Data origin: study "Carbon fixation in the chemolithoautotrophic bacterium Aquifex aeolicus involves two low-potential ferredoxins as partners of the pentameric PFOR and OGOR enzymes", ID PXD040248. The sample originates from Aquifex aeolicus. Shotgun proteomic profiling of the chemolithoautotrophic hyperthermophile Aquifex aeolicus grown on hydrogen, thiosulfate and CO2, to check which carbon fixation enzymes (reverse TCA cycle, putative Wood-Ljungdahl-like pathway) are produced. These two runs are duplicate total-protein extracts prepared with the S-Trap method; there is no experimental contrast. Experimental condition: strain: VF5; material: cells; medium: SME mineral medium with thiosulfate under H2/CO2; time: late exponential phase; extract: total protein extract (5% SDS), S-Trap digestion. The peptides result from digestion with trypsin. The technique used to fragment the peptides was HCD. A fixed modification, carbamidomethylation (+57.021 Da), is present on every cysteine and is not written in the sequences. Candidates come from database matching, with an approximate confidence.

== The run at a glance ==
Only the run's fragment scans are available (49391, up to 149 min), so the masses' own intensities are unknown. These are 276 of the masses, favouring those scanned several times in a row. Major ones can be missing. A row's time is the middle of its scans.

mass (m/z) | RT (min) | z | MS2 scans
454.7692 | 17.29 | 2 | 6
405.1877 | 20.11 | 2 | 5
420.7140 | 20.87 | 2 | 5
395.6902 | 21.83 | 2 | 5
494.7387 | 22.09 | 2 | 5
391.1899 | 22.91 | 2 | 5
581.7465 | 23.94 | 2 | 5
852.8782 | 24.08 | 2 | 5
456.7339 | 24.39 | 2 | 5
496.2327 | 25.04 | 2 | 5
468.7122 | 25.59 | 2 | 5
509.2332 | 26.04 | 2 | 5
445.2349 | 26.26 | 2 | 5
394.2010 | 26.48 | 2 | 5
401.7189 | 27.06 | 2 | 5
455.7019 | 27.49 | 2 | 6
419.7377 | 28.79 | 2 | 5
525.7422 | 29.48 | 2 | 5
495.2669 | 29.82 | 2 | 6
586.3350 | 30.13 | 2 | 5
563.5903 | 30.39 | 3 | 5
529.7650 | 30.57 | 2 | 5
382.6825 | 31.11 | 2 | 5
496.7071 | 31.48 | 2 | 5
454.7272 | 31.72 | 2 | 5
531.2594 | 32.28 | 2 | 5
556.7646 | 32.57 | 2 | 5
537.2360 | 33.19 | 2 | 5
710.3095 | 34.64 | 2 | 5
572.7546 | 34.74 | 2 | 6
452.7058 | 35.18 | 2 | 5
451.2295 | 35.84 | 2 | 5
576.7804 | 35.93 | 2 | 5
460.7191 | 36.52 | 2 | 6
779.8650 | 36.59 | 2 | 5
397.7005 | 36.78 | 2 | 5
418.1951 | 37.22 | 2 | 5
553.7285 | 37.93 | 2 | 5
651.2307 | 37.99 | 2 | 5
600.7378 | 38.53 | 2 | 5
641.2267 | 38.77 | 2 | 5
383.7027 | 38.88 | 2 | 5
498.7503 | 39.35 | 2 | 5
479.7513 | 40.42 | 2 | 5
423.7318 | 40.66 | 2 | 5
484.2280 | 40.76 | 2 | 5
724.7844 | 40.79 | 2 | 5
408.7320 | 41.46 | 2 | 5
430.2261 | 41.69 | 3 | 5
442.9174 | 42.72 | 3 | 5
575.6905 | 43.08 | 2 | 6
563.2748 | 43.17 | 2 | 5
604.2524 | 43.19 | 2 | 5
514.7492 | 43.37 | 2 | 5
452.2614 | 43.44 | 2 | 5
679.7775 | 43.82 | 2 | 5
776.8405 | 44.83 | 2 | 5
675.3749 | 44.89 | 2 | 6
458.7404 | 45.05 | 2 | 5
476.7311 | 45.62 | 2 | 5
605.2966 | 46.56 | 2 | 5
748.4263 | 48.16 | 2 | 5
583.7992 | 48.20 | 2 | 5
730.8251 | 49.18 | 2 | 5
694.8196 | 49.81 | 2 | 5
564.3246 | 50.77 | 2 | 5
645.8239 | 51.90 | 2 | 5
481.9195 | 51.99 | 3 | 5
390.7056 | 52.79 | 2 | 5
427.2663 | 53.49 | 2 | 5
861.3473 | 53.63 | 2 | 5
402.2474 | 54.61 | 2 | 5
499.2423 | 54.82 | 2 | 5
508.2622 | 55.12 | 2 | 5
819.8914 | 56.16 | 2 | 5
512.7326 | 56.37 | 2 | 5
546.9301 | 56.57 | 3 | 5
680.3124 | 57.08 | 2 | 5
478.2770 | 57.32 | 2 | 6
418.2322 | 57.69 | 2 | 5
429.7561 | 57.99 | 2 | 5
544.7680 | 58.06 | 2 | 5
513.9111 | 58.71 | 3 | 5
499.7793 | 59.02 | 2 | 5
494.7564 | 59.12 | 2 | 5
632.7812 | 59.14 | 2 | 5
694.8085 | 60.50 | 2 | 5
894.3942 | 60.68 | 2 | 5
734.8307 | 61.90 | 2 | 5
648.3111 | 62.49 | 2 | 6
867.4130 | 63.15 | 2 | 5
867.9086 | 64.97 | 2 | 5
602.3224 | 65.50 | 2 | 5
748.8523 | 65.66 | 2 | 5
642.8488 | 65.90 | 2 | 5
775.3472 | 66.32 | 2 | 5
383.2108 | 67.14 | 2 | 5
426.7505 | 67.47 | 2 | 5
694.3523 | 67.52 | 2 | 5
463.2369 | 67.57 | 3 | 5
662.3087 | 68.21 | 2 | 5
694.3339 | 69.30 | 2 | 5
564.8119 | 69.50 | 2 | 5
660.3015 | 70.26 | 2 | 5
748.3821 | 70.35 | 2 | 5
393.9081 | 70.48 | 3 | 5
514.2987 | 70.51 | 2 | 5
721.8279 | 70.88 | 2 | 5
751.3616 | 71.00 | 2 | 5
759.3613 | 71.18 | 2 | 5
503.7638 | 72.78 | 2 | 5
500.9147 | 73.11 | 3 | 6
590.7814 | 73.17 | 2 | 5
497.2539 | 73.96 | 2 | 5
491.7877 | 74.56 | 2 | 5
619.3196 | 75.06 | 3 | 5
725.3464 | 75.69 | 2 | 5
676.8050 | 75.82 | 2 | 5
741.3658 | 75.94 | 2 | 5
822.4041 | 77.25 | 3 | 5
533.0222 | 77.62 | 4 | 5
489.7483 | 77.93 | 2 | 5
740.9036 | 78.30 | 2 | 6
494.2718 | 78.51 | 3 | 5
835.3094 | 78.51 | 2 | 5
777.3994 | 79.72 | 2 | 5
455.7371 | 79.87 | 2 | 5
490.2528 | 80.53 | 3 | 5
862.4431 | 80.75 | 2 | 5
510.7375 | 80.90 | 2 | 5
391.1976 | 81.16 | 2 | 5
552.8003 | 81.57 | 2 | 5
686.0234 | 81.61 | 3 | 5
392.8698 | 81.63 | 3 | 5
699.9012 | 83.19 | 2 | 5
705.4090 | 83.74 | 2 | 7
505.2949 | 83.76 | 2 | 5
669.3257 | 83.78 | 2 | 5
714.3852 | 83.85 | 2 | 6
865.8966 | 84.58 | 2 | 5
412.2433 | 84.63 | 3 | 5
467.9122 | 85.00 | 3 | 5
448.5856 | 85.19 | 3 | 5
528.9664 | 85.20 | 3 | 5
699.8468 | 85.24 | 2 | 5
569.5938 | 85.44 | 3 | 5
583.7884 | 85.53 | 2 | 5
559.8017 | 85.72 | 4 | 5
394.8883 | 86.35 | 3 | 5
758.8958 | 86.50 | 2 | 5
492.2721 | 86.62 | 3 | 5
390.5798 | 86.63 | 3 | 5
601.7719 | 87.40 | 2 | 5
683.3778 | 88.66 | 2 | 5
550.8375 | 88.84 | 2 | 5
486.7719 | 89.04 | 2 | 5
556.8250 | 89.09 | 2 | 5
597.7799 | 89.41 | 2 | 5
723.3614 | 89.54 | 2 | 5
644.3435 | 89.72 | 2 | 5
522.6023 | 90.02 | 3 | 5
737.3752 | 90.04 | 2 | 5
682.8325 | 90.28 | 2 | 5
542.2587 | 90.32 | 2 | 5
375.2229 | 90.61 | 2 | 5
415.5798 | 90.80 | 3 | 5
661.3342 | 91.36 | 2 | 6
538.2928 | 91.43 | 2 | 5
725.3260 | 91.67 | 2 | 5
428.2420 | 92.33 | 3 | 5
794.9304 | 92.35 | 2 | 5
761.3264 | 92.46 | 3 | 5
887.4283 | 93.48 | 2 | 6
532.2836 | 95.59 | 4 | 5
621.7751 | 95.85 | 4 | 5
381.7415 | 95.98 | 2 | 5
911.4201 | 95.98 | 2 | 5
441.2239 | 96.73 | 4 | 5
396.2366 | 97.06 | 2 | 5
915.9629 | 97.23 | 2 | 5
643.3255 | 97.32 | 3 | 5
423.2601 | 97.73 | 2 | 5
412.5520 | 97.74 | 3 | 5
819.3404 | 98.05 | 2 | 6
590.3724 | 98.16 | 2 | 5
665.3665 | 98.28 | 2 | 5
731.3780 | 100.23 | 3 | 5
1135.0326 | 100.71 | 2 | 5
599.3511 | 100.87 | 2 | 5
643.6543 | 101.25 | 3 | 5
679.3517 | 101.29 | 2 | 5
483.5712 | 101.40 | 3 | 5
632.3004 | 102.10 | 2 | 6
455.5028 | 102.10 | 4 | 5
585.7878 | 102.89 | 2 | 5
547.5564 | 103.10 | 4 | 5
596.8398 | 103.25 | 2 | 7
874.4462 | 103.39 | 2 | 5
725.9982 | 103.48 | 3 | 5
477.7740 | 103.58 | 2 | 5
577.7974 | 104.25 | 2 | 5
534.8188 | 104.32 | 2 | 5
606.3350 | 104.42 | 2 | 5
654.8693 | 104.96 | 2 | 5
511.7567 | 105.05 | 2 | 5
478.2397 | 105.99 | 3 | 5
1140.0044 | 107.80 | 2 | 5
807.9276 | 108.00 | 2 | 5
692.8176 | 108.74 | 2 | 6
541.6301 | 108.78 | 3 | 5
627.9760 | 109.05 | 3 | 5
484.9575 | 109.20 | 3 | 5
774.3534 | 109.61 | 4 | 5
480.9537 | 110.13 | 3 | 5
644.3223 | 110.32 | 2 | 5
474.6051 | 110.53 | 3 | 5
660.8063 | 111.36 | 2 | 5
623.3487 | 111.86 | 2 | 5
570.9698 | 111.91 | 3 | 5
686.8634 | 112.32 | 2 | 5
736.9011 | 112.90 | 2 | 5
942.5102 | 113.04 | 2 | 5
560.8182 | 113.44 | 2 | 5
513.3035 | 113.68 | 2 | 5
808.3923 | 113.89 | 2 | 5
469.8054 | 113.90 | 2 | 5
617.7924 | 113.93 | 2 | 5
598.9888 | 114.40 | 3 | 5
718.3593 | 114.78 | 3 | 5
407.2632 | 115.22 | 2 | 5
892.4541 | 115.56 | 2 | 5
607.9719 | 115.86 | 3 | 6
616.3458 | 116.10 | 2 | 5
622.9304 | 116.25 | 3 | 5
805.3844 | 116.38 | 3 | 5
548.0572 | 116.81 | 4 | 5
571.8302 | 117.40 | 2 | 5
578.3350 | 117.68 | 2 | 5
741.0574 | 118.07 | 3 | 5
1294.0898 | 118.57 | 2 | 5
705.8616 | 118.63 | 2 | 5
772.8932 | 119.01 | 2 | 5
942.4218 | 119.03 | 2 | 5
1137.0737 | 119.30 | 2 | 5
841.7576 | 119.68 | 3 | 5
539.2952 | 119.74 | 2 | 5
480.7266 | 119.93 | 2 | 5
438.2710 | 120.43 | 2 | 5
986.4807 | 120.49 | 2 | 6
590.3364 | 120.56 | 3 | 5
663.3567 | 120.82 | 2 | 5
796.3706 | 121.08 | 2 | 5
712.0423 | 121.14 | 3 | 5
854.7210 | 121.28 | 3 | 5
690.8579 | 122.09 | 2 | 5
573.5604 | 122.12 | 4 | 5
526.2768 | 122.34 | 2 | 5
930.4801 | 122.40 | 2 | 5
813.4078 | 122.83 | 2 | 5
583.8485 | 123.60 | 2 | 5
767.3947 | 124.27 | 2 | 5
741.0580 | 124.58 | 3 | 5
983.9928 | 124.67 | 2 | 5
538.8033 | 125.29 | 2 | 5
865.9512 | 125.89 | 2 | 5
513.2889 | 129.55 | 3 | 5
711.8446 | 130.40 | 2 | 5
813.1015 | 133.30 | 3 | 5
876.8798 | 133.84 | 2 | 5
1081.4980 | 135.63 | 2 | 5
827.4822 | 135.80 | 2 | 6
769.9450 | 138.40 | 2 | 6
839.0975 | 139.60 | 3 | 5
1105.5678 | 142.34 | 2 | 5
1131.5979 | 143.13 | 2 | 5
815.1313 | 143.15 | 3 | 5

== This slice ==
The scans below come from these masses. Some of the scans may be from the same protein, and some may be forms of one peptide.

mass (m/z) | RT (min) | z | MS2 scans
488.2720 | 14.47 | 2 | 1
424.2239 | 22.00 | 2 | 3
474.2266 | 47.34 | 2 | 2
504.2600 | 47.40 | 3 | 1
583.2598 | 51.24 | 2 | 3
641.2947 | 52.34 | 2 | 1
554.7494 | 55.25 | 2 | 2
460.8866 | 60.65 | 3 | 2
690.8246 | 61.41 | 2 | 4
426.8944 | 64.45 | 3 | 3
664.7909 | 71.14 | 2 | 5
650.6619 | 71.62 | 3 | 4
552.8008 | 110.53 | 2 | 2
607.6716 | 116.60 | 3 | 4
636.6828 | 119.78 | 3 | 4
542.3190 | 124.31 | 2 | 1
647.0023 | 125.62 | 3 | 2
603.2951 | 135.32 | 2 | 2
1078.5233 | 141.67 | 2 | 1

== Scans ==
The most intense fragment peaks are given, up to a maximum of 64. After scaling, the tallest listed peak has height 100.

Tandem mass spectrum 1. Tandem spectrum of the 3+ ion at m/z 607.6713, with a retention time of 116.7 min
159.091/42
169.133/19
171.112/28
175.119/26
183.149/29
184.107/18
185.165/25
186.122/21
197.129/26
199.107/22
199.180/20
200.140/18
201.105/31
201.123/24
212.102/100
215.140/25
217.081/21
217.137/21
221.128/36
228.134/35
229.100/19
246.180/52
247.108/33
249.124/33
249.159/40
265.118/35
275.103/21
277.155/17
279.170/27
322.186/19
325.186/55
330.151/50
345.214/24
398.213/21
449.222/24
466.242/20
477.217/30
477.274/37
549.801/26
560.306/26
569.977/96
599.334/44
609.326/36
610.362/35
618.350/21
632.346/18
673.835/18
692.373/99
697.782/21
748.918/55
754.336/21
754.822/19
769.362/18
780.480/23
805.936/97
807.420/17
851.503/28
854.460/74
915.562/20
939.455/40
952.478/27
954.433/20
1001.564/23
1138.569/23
Ion assignments:
246.180 → y2
560.306 → y5
549.801 → y10(2+)
599.334 → y11(2+)
692.373 → y12(2+)
748.918 → y13(2+)
805.936 → y14(2+)
854.460 → y15(2+)
569.977 → y15(3+)
325.186 → b3
183.149 → a2
159.091 → W immonium
Best candidate: IPNLWVVRPADANEVK
Probability: 0.99

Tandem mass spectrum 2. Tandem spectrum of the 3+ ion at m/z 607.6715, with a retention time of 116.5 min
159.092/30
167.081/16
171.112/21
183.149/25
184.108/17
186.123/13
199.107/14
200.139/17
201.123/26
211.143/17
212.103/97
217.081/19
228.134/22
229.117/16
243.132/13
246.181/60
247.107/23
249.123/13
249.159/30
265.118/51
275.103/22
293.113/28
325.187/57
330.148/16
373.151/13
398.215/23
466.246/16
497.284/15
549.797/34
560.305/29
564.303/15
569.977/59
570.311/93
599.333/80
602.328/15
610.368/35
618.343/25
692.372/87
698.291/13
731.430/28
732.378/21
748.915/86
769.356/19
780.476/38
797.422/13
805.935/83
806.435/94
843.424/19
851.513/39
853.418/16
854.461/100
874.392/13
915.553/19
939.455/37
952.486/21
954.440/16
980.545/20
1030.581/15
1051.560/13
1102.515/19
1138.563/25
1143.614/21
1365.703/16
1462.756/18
The same precursor as scan 1 and at about the same time. The peaks in common include that scan's y5, y10(2+), y11(2+), y12(2+), y13(2+), y14(2+), y15(2+) and y15(3+).
Ion assignments:
246.181 → y2
560.305 → y5
843.424 → y8
549.797 → y10(2+)
599.333 → y11(2+)
692.372 → y12(2+)
748.915 → y13(2+)
805.935 → y14(2+)
854.461 → y15(2+)
569.977 → y15(3+)
211.143 → b2
325.187 → b3
797.422 → y14-NH3(2+)
183.149 → a2
159.092 → W immonium
570.311 → y15(3+) isotope
806.435 → y14(2+) isotope
Best candidate: IPNLWVVRPADANEVK
Probability: 0.99

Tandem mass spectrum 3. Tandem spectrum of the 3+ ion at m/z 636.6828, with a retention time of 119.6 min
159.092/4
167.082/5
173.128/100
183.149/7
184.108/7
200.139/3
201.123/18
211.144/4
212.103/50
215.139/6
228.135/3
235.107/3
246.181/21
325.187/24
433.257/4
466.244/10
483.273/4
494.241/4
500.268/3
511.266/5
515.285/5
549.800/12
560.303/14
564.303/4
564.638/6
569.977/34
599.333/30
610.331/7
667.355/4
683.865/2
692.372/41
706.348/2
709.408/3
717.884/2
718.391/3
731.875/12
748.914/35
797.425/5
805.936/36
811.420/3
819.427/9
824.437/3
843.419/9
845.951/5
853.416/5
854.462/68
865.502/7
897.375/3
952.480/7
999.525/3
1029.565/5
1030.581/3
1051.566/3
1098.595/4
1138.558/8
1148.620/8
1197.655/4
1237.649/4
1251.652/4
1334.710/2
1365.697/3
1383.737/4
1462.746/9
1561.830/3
Against scan 2, the neutral mass is about 87.03 Da heavier. Shared peaks include that scan's y8, y10(2+), y11(2+), y12(2+), y13(2+), y14(2+), y15(2+) and y15(3+).
Ion assignments:
246.181 → y2
560.303 → y5
843.419 → y8
999.525 → y9
500.268 → y9(2+)
1098.595 → y10
549.800 → y10(2+)
1197.655 → y11
599.333 → y11(2+)
1383.737 → y12
692.372 → y12(2+)
748.914 → y13(2+)
805.936 → y14(2+)
854.462 → y15(2+)
569.977 → y15(3+)
201.123 → b2
683.865 → y12-NH3(2+)
797.425 → y14-NH3(2+)
845.951 → y15-NH3(2+)
173.128 → a2
183.149 → internal IP-CO
184.108 → internal PN-CO
200.139 → internal NL-CO
211.144 → internal IP
212.103 → internal PN
228.135 → internal NL
325.187 → internal IPN
511.266 → internal PNLW
610.331 → internal PNLWV
159.092 → W immonium
Best candidate: SIPNLWVVRPADANEVK
Probability: 0.99

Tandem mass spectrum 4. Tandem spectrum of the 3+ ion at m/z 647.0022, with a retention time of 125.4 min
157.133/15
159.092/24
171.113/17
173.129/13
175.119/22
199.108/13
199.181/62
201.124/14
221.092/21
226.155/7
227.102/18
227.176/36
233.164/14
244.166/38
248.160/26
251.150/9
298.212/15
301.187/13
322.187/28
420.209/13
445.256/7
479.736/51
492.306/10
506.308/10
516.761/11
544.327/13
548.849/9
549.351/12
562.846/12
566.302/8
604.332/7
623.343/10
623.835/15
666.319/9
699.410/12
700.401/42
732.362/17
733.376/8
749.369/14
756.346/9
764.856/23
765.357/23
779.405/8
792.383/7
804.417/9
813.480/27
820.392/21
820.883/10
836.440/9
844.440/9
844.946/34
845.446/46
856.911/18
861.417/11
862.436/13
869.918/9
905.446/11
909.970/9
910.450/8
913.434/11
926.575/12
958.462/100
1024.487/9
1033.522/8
Ion assignments:
248.160 → y2
420.209 → y4
749.369 → y7
764.856 → y13(2+)
856.911 → y15(2+)
227.176 → b2
298.212 → b3
844.440 → y8-H2O
756.346 → y13-NH3(2+)
199.181 → a2
159.092 → W immonium
765.357 → y13(2+) isotope
Best candidate: LIAIWDNNHITIDGDTK
Probability: 0.90

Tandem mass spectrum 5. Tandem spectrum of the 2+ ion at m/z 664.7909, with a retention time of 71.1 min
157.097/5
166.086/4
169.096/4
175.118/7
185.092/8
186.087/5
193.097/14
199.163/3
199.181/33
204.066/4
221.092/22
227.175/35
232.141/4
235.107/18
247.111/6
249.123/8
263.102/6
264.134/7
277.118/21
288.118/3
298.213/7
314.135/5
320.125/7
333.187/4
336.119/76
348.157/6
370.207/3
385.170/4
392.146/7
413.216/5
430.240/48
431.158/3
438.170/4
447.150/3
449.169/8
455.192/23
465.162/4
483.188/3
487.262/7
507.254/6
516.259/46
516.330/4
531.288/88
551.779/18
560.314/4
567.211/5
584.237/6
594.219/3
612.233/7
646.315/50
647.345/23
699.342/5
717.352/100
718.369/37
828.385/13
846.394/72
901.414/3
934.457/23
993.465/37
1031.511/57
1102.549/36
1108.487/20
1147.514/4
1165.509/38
Ion assignments:
175.118 → y1
232.141 → y2
333.187 → y3
430.240 → y4
531.288 → y5
646.315 → y6
717.352 → y7
846.394 → y8
993.465 → y9
1108.487 → y10
1165.509 → y11
221.092 → b2
336.119 → b3
483.188 → b4
612.233 → b5
413.216 → y4-NH3
699.342 → y7-H2O
828.385 → y8-H2O
594.219 → b5-H2O
193.097 → a2
455.192 → a4
584.237 → a5
235.107 → internal DF-CO
249.123 → internal FE-CO
263.102 → internal DF
277.118 → internal FE
288.118 → internal ADT
314.135 → internal DTP
320.125 → internal GDF
348.157 → internal FEA
385.170 → internal ADTP
392.146 → internal DFE
449.169 → internal GDFE
Best candidate: YGDFEADTPTGR
Probability: 0.99

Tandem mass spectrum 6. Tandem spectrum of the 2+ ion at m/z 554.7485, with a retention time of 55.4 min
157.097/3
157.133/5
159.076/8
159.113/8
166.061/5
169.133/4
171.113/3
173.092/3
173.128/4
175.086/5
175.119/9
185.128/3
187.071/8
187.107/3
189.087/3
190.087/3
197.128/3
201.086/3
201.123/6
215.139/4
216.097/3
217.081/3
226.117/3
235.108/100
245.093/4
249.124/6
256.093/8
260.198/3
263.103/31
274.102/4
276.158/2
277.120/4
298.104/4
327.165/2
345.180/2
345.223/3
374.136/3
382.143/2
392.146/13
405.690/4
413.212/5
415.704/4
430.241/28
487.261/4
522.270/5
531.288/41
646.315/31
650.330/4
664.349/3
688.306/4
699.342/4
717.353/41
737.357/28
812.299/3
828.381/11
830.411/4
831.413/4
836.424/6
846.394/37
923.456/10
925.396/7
Relative to scan 5, the neutral mass is about 220.08 Da lighter. Recurring here: scan 5's y1, y4, y5, y6, y7 and y8. Shifted by that mass: scan 5's b4 to 263.103 (b2 here), b5 to 392.146 (b3 here).
Ion assignments:
175.119 → y1
430.241 → y4
531.288 → y5
646.315 → y6
717.353 → y7
846.394 → y8
263.103 → b2
392.146 → b3
413.212 → y4-NH3
699.342 → y7-H2O
828.381 → y8-H2O
245.093 → b2-H2O
374.136 → b3-H2O
235.108 → a2
159.076 → internal TG
173.092 → internal EA-CO
187.071 → internal AD
189.087 → internal DT-CO
201.086 → internal EA
217.081 → internal DT
249.124 → internal FE-CO
277.120 → internal FE
Best candidate: DFEADTPTGR
Probability: 0.99

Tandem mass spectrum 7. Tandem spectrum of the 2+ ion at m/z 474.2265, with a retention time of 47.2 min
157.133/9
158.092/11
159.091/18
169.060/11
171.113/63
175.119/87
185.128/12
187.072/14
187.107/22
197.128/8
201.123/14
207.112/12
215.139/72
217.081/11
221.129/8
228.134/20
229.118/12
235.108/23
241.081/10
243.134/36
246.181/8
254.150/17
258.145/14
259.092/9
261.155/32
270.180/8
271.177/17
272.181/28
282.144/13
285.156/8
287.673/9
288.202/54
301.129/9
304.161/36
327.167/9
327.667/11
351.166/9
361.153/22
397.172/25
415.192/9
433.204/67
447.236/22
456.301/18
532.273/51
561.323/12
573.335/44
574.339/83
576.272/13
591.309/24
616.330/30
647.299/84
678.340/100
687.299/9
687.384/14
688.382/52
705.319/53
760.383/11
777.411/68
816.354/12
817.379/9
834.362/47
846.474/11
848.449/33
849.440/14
Ion assignments:
261.155 → y2
447.236 → y3
576.272 → y4
705.319 → y5
834.362 → y6
243.134 → b2
687.299 → b5
816.354 → y6-H2O
215.139 → a2
159.091 → W immonium
Best candidate: LEEEWNK
Probability: 0.99

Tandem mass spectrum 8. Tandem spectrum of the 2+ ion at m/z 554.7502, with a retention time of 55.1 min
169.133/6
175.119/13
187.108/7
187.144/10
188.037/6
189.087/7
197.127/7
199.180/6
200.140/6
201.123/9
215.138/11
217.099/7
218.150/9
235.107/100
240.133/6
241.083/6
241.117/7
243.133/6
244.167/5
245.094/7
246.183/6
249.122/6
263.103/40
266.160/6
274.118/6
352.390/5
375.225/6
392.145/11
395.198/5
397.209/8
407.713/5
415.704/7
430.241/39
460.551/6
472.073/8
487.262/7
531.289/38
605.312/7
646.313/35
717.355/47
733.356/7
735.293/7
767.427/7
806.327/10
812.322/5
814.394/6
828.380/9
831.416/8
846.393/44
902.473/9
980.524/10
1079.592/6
Same precursor as scan 6 and at about the same time. The peaks in common include scan 6's b2, b3, y1, y4, y5, y6, y7 and y8.
Ion assignments:
175.119 → y1
430.241 → y4
531.289 → y5
646.313 → y6
717.355 → y7
846.393 → y8
263.103 → b2
392.145 → b3
828.380 → y8-H2O
245.094 → b2-H2O
235.107 → a2
Best candidate: DFEADTPTGR
Probability: 0.99

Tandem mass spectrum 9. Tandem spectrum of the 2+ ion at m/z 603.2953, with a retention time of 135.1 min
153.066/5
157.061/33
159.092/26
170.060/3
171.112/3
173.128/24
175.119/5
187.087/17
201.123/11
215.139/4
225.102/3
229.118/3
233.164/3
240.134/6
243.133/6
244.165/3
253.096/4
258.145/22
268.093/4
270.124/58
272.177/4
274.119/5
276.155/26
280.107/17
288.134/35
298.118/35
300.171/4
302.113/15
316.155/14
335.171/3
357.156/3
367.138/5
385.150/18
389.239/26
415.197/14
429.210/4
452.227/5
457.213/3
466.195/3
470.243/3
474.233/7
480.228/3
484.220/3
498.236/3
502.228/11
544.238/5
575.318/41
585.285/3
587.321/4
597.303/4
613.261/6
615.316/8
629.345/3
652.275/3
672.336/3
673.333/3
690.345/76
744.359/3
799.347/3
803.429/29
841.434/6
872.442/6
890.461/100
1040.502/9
Ion assignments:
276.155 → y2
389.239 → y3
575.318 → y4
690.345 → y5
803.429 → y6
890.461 → y7
258.145 → y2-H2O
672.336 → y5-H2O
872.442 → y7-H2O
298.118 → b2-H2O
385.150 → b3-H2O
498.236 → b4-H2O
613.261 → b5-H2O
799.347 → b6-H2O
288.134 → a2
173.128 → internal SL-CO
201.123 → internal SL
215.139 → internal LE-CO
229.118 → internal LD
243.133 → internal LE
272.177 → internal WL-CO
274.119 → internal WS
300.171 → internal WL
302.113 → internal DW
415.197 → internal LDW
429.210 → internal WLE
502.228 → internal WSLD
544.238 → internal DWLE
159.092 → W immonium
Best candidate: EWSLDWLEK
Probability: 0.99

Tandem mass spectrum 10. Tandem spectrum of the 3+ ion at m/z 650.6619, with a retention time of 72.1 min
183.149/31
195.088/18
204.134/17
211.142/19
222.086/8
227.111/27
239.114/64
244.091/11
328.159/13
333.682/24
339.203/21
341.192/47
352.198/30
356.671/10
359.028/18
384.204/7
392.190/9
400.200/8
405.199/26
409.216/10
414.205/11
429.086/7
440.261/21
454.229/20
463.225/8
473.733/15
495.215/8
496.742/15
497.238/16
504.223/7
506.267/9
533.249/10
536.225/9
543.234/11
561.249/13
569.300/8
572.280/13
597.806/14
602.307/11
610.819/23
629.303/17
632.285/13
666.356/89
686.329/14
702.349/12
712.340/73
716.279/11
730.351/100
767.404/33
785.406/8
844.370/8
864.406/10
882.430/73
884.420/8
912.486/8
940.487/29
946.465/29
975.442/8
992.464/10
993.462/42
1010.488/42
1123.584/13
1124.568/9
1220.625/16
Ion assignments:
204.134 → y2
341.192 → y3
440.261 → y4
569.300 → y5
666.356 → y6
333.682 → y6(2+)
767.404 → y7
384.204 → y7(2+)
882.430 → y8
1010.488 → y9
1220.625 → y11
610.819 → y11(2+)
239.114 → b2
352.198 → b3
409.216 → b4
572.280 → b5
629.303 → b6
730.351 → b7
414.205 → b8(2+)
940.487 → b9
993.462 → y9-NH3
496.742 → y9-H2O(2+)
497.238 → y9-NH3(2+)
602.307 → y11-NH3(2+)
712.340 → b7-H2O
356.671 → b7-H2O(2+)
405.199 → b8-H2O(2+)
912.486 → a9
183.149 → internal PL-CO
195.088 → internal HG
211.142 → internal PL
244.091 → internal QD
339.203 → internal PLQ
454.229 → internal PLQD
Best candidate: THIGYGTPLQDTPEVHGK
Probability: 0.99

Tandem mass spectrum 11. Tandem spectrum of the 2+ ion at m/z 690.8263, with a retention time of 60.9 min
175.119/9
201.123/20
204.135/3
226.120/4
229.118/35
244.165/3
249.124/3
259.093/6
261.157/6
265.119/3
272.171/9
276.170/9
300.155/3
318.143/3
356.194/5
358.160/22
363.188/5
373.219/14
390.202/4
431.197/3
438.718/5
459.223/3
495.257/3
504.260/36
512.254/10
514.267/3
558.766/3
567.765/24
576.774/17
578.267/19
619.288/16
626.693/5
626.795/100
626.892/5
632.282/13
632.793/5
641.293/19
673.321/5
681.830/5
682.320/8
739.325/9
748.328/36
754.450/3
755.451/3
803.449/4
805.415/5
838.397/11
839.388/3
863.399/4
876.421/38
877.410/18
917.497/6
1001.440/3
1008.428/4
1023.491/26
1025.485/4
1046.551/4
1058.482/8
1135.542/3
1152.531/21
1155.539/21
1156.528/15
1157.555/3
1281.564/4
Ion assignments:
175.119 → y1
276.170 → y2
373.219 → y3
504.260 → y4
619.288 → y5
748.328 → y6
876.421 → y7
438.718 → y7(2+)
1023.491 → y8
512.254 → y8(2+)
1152.531 → y9
576.774 → y9(2+)
1281.564 → y10
641.293 → y10(2+)
229.118 → b2
358.160 → b3
877.410 → b7
1008.428 → b8
356.194 → y3-NH3
567.765 → y9-H2O(2+)
632.282 → y10-H2O(2+)
201.123 → a2
681.830 → p-H2O(2+)
682.320 → p-NH3(2+)
259.093 → internal EE
Best candidate: VEEFKEDMPTR
Probability: 0.99

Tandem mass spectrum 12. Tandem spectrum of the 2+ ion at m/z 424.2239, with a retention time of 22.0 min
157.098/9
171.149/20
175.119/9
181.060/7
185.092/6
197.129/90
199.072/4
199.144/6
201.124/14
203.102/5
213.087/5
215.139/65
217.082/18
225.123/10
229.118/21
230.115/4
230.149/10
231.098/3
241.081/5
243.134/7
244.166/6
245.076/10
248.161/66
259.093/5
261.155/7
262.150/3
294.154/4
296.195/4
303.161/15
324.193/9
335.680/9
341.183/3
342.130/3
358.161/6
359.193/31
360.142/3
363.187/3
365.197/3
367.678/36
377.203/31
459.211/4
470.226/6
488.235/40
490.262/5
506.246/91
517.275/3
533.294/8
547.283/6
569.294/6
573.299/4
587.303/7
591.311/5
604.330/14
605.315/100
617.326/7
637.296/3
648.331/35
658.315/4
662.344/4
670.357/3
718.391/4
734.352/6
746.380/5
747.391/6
Ion assignments:
248.161 → y2
377.203 → y3
506.246 → y4
605.315 → y5
303.161 → y5(2+)
243.134 → b2
230.149 → y2-H2O
359.193 → y3-H2O
488.235 → y4-H2O
587.303 → y5-H2O
294.154 → y5-H2O(2+)
225.123 → b2-H2O
324.193 → b3-H2O
215.139 → a2
201.124 → internal VE-CO
203.102 → internal ET-CO
213.087 → internal ET-H2O
229.118 → internal VE
231.098 → internal ET
241.081 → internal EE-H2O
259.093 → internal EE
342.130 → internal EET-H2O
358.161 → internal VEE
360.142 → internal EET
459.211 → internal VEET
Best candidate: EIVEETK
Probability: 0.90

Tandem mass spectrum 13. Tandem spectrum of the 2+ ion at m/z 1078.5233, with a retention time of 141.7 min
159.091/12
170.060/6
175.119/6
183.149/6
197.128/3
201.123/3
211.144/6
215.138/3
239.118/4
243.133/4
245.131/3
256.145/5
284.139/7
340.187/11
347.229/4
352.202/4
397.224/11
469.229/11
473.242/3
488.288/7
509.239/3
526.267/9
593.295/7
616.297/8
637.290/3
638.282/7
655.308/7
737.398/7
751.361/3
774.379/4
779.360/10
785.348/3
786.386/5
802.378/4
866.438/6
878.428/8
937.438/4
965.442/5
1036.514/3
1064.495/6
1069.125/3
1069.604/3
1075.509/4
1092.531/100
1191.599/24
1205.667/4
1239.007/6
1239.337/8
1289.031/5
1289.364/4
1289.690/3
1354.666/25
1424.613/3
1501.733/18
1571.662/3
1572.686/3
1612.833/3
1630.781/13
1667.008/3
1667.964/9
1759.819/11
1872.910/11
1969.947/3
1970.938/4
Ion assignments:
175.119 → y1
737.398 → y6
866.438 → y7
1092.531 → y9
1191.599 → y10
1354.666 → y11
1501.733 → y12
1630.781 → y13
1759.819 → y14
1872.910 → y15
1969.947 → y16
284.139 → b2
397.224 → b3
526.267 → b4
655.308 → b5
802.378 → b6
965.442 → b7
1075.509 → y9-NH3
256.145 → a2
774.379 → a6
183.149 → internal PL-CO
197.128 → internal VP
211.144 → internal PL
215.138 → internal LE-CO
243.133 → internal LE
340.187 → internal PLE
469.229 → internal PLEE
616.297 → internal PLEEF
779.360 → internal PLEEFY
159.091 → W immonium
1970.938 → y16 isotope
Best candidate: WPLEEFYVPEEALNYTR
Probability: 0.99

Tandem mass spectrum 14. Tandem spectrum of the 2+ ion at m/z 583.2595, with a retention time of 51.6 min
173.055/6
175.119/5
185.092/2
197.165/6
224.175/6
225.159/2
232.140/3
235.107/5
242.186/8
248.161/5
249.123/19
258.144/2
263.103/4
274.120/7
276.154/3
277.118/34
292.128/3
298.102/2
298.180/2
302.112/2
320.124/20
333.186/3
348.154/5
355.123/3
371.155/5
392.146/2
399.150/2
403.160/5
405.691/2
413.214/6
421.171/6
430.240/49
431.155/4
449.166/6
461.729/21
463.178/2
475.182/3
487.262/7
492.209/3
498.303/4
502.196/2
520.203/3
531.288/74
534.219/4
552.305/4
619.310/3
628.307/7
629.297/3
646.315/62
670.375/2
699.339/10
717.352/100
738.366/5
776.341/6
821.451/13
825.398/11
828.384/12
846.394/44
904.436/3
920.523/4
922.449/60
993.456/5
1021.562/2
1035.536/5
Relative to scan 8, this peptide measures about 57.02 Da heavier. Shared peaks include scan 8's y1, y4, y5, y6, y7 and y8. Shifted by that mass: scan 8's b2 to 320.124 (b3 here), b3 to 449.166 (b4 here).
Ion assignments:
175.119 → y1
232.140 → y2
333.186 → y3
430.240 → y4
531.288 → y5
646.315 → y6
717.352 → y7
846.394 → y8
993.456 → y9
173.055 → b2
320.124 → b3
449.166 → b4
520.203 → b5
413.214 → y4-NH3
628.307 → y6-H2O
699.339 → y7-H2O
828.384 → y8-H2O
302.112 → b3-H2O
431.155 → b4-H2O
502.196 → b5-H2O
292.128 → a3
421.171 → a4
492.209 → a5
235.107 → internal DF-CO
249.123 → internal FE-CO
263.103 → internal DF
277.118 → internal FE
348.154 → internal FEA
392.146 → internal DFE
463.178 → internal DFEA
Best candidate: GDFEADTPTGR
Probability: 0.99

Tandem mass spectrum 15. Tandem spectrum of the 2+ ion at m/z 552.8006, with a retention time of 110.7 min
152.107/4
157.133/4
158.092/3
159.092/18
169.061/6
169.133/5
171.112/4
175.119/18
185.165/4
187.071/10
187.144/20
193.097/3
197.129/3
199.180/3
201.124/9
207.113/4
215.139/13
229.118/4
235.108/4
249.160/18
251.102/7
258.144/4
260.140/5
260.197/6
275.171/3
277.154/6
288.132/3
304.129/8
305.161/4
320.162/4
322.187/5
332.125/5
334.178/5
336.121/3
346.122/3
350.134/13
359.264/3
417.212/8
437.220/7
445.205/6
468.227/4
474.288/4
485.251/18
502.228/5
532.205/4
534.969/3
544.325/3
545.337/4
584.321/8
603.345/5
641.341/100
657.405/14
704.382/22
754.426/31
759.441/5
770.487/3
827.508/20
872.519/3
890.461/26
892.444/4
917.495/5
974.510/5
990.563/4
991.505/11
Ion assignments:
260.197 → y2
359.264 → y3
474.288 → y4
704.382 → y6
890.461 → y7
991.505 → y8
215.139 → b2
437.220 → y7-NH3(2+)
197.129 → b2-H2O
187.144 → a2
346.122 → internal TED
532.205 → internal WTED
159.092 → W immonium
Best candidate: LTWTEDVLK
Probability: 0.99
Probable second peptide in the scan: EGYIGVYFR, charge 2, m/z 552.28; its peaks: y1 175.119, b2 187.071, y2 322.187, b3 350.134, y3 485.251, y4 584.321, y5 641.341, y6 754.426, y8 974.510

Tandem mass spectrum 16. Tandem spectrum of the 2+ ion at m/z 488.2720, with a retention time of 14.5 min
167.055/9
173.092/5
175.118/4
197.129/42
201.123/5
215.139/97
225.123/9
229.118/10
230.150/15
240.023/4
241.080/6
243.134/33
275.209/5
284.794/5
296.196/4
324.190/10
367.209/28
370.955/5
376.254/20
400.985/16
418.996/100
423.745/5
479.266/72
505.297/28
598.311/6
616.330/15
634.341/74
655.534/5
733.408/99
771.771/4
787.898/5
Relative to scan 12, this peptide measures about 128.10 Da heavier. The peaks in common include scan 12's b2. Shifted by that mass, divided by the ion's charge: that scan's y2 to 376.254 (y3 here), y3 to 505.297 (y4 here), y4 to 634.341 (y5 here), y5 to 733.408 (y6 here), y5(2+) to 367.209 (y6(2+) here).
Ion assignments:
275.209 → y2
376.254 → y3
505.297 → y4
634.341 → y5
733.408 → y6
367.209 → y6(2+)
423.745 → y7(2+)
243.134 → b2
616.330 → y5-H2O
225.123 → b2-H2O
324.190 → b3-H2O
215.139 → a2
479.266 → p-H2O(2+)
201.123 → internal VE-CO
229.118 → internal VE
230.150 → internal TK
Best candidate: EIVEETKK
Probability: 0.99

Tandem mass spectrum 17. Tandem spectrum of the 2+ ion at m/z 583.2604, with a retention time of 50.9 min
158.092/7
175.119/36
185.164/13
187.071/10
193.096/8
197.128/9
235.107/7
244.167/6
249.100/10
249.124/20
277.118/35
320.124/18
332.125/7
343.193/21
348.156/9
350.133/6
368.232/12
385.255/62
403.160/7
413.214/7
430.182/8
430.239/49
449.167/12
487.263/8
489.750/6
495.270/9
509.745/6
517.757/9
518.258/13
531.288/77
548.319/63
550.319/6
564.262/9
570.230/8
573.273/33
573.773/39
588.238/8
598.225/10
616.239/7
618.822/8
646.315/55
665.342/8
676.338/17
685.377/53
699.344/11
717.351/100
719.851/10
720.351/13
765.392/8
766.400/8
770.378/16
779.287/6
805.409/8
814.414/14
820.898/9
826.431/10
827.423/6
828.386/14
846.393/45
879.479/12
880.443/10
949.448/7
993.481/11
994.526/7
The same precursor as scan 14. Recurring here: that scan's b3, b4, y1, y4, y5, y6, y7 and y8.
Ion assignments:
175.119 → y1
430.239 → y4
531.288 → y5
646.315 → y6
717.351 → y7
846.393 → y8
320.124 → b3
449.167 → b4
158.092 → y1-NH3
413.214 → y4-NH3
699.344 → y7-H2O
828.386 → y8-H2O
348.156 → internal FEA
Best candidate: GDFEADTPTGR
Probability: 0.99

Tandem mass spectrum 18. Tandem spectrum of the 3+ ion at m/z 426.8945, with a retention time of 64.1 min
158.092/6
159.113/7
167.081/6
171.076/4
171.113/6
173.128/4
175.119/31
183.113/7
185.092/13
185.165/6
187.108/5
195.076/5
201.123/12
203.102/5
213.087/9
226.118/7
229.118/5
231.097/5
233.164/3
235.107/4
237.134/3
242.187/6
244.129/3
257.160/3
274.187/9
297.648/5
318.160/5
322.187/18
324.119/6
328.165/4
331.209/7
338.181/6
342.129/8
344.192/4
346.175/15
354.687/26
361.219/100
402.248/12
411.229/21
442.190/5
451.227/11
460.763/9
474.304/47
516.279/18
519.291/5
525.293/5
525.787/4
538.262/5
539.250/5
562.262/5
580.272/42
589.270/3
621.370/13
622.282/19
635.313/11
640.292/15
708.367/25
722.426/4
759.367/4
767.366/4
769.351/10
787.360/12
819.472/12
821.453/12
Ion assignments:
175.119 → y1
274.187 → y2
361.219 → y3
474.304 → y4
621.370 → y5
722.426 → y6
819.472 → y7
158.092 → y1-NH3
257.160 → y2-NH3
344.192 → y3-NH3
442.190 → b4-H2O
539.250 → b5-H2O
640.292 → b6-H2O
787.360 → b7-H2O
328.165 → internal PTF-H2O
346.175 → internal PTF
Best candidate: ESDKPTFISVR
Probability: 0.99

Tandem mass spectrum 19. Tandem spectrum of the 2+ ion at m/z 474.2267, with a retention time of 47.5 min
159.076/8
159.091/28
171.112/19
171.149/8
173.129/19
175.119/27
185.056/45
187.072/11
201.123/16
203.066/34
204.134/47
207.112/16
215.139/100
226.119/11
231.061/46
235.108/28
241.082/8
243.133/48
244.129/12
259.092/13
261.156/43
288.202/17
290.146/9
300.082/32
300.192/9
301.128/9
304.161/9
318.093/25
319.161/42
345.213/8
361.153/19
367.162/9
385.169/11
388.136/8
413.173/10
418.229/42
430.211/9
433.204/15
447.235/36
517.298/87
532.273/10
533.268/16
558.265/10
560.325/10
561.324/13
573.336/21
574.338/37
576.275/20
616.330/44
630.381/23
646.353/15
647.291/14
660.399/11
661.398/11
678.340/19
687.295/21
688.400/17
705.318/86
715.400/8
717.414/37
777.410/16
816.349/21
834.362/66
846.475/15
The same precursor as scan 7 and at about the same time. Shared peaks include that scan's b2, b5, y2, y3, y4, y5 and y6.
Ion assignments:
261.156 → y2
447.235 → y3
576.275 → y4
705.318 → y5
834.362 → y6
243.133 → b2
687.295 → b5
244.129 → y2-NH3
430.211 → y3-NH3
558.265 → y4-H2O
816.349 → y6-H2O
215.139 → a2
388.136 → internal EEE
159.091 → W immonium
Best candidate: LEEEWNK
Probability: 0.99

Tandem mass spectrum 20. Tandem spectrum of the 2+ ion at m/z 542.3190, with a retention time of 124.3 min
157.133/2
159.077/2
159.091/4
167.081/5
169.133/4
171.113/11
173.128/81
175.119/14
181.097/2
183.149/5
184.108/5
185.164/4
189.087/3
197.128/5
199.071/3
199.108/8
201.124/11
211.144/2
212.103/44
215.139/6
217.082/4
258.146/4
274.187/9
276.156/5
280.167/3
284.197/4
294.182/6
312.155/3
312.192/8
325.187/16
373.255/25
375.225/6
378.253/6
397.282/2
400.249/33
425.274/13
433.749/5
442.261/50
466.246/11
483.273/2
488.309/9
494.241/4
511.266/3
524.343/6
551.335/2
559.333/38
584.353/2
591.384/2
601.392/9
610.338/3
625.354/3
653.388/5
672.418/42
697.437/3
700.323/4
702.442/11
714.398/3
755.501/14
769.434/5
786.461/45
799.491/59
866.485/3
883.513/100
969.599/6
Compared with scan 3, the neutral mass is about 824.40 Da lighter. Shared peaks include scan 3's b2. Shifted by that mass, divided by the ion's charge: scan 3's y9 to 175.119 (y1 here), y10 to 274.187 (y2 here), y11 to 373.255 (y3 here), y12 to 559.333 (y4 here), y12(2+) to 280.167 (y4(2+) here).
Ion assignments:
175.119 → y1
274.187 → y2
373.255 → y3
559.333 → y4
280.167 → y4(2+)
672.418 → y5
786.461 → y6
883.513 → y7
442.261 → y7(2+)
201.124 → b2
769.434 → y6-NH3
866.485 → y7-NH3
433.749 → y7-NH3(2+)
173.128 → a2
183.149 → internal IP-CO
184.108 → internal PN-CO
211.144 → internal IP
212.103 → internal PN
325.187 → internal IPN
511.266 → internal PNLW
610.338 → internal PNLWV
159.091 → W immonium
Best candidate: SIPNLWVVR
Probability: 0.99

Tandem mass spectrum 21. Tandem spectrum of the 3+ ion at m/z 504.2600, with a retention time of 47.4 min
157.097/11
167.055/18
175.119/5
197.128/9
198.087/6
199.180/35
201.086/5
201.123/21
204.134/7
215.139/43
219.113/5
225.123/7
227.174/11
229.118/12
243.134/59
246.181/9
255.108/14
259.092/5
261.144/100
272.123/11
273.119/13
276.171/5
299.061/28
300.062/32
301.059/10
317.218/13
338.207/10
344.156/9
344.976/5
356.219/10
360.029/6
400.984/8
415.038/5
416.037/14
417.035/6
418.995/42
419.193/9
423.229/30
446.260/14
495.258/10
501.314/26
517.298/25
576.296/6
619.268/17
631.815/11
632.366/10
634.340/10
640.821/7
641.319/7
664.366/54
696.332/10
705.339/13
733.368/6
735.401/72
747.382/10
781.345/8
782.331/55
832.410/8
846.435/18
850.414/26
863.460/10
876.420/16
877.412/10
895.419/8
Ion assignments:
501.314 → y4
747.382 → y6
876.420 → y7
576.296 → y9(2+)
640.821 → y10(2+)
705.339 → y11(2+)
229.118 → b2
631.815 → y10-H2O(2+)
696.332 → y11-H2O(2+)
201.123 → a2
641.319 → y10(2+) isotope
Best candidate: VEEFKEDMPTRK selected as M+2
Probability: 0.80
Lower-ranked matches: another sequence or form - 0.20

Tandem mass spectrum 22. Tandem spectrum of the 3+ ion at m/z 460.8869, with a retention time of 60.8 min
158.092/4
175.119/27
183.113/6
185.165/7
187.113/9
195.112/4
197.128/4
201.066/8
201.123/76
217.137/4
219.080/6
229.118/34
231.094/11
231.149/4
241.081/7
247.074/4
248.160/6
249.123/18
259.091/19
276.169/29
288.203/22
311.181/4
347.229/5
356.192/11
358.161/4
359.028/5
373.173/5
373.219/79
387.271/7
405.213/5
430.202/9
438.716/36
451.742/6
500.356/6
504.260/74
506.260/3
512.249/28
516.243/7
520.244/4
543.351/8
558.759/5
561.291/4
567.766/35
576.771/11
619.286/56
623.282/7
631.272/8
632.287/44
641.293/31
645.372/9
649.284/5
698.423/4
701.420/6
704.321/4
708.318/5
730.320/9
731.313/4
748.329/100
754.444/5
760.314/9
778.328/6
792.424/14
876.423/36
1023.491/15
Same neutral mass as scan 11, in a different charge state and at about the same time. Shared peaks include that scan's y5, y6, y7, y7(2+), y8, y8(2+), y9(2+) and y10(2+).
Ion assignments:
175.119 → y1
276.169 → y2
373.219 → y3
187.113 → y3(2+)
504.260 → y4
619.286 → y5
748.329 → y6
876.423 → y7
438.716 → y7(2+)
1023.491 → y8
512.249 → y8(2+)
576.771 → y9(2+)
641.293 → y10(2+)
229.118 → b2
358.161 → b3
158.092 → y1-NH3
356.192 → y3-NH3
730.320 → y6-H2O
567.766 → y9-H2O(2+)
632.287 → y10-H2O(2+)
373.173 → b6-NH3(2+)
201.123 → a2
219.080 → internal DM-CO
241.081 → internal EE-H2O
247.074 → internal DM
259.091 → internal EE
405.213 → internal EFK
520.244 → internal FKED
Best candidate: VEEFKEDMPTR
Probability: 0.99

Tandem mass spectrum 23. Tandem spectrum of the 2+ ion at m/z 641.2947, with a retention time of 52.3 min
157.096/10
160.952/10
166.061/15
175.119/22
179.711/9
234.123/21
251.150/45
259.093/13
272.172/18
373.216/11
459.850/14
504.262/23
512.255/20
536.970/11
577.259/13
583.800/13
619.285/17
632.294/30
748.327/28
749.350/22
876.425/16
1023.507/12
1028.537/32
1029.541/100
Relative to scan 11, the neutral mass is about 99.06 Da lighter. Recurring here: that scan's y1, y3, y4, y5, y6, y7, y8 and y8(2+). Moved by the same mass: scan 11's b3 to 259.093 (b2 here).
Ion assignments:
175.119 → y1
373.216 → y3
504.262 → y4
619.285 → y5
748.327 → y6
876.425 → y7
1023.507 → y8
512.255 → y8(2+)
259.093 → b2
632.294 → p-H2O(2+)
Best candidate: EEFKEDMPTR
Probability: 0.99

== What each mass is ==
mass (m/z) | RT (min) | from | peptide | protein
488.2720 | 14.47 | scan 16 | EIVEETKK | tkt
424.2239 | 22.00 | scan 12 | EIVEETK | tkt
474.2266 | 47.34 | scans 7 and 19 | LEEEWNK | tkt
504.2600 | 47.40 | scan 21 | VEEFKEDMPTRK selected as M+2 (uncertain) | tkt, if the peptide is right
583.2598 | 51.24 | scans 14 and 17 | GDFEADTPTGR | tkt
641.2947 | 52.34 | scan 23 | EEFKEDMPTR | tkt
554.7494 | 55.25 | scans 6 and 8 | DFEADTPTGR | tkt
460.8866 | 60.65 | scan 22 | VEEFKEDMPTR | tkt
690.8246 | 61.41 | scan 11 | VEEFKEDMPTR | tkt
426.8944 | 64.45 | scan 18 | ESDKPTFISVR | tkt
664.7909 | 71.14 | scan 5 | YGDFEADTPTGR | tkt
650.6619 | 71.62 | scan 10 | THIGYGTPLQDTPEVHGK | tkt
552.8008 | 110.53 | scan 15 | LTWTEDVLK | tkt
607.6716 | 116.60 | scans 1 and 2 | IPNLWVVRPADANEVK | tkt
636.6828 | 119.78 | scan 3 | SIPNLWVVRPADANEVK | tkt
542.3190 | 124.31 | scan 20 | SIPNLWVVR | tkt
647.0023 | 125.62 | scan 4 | LIAIWDNNHITIDGDTK | tkt
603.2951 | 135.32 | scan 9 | EWSLDWLEK | tkt
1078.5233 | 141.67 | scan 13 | WPLEEFYVPEEALNYTR | tkt

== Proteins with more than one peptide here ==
- Scans 1, 2, 3, 4, 5, 6, 7, 8, 9, 10, 11, 12, 13, 14, 15, 16, 17, 18, 19, 20, 22 and 23: 17 peptides of Transketolase (tkt, O67642). These scans cover residues 208-233, 263-291, 296-303, 307-323, 332-338, 361-380, 415-426 and 507-523 of its 689 residues. Scan 21 may belong here too.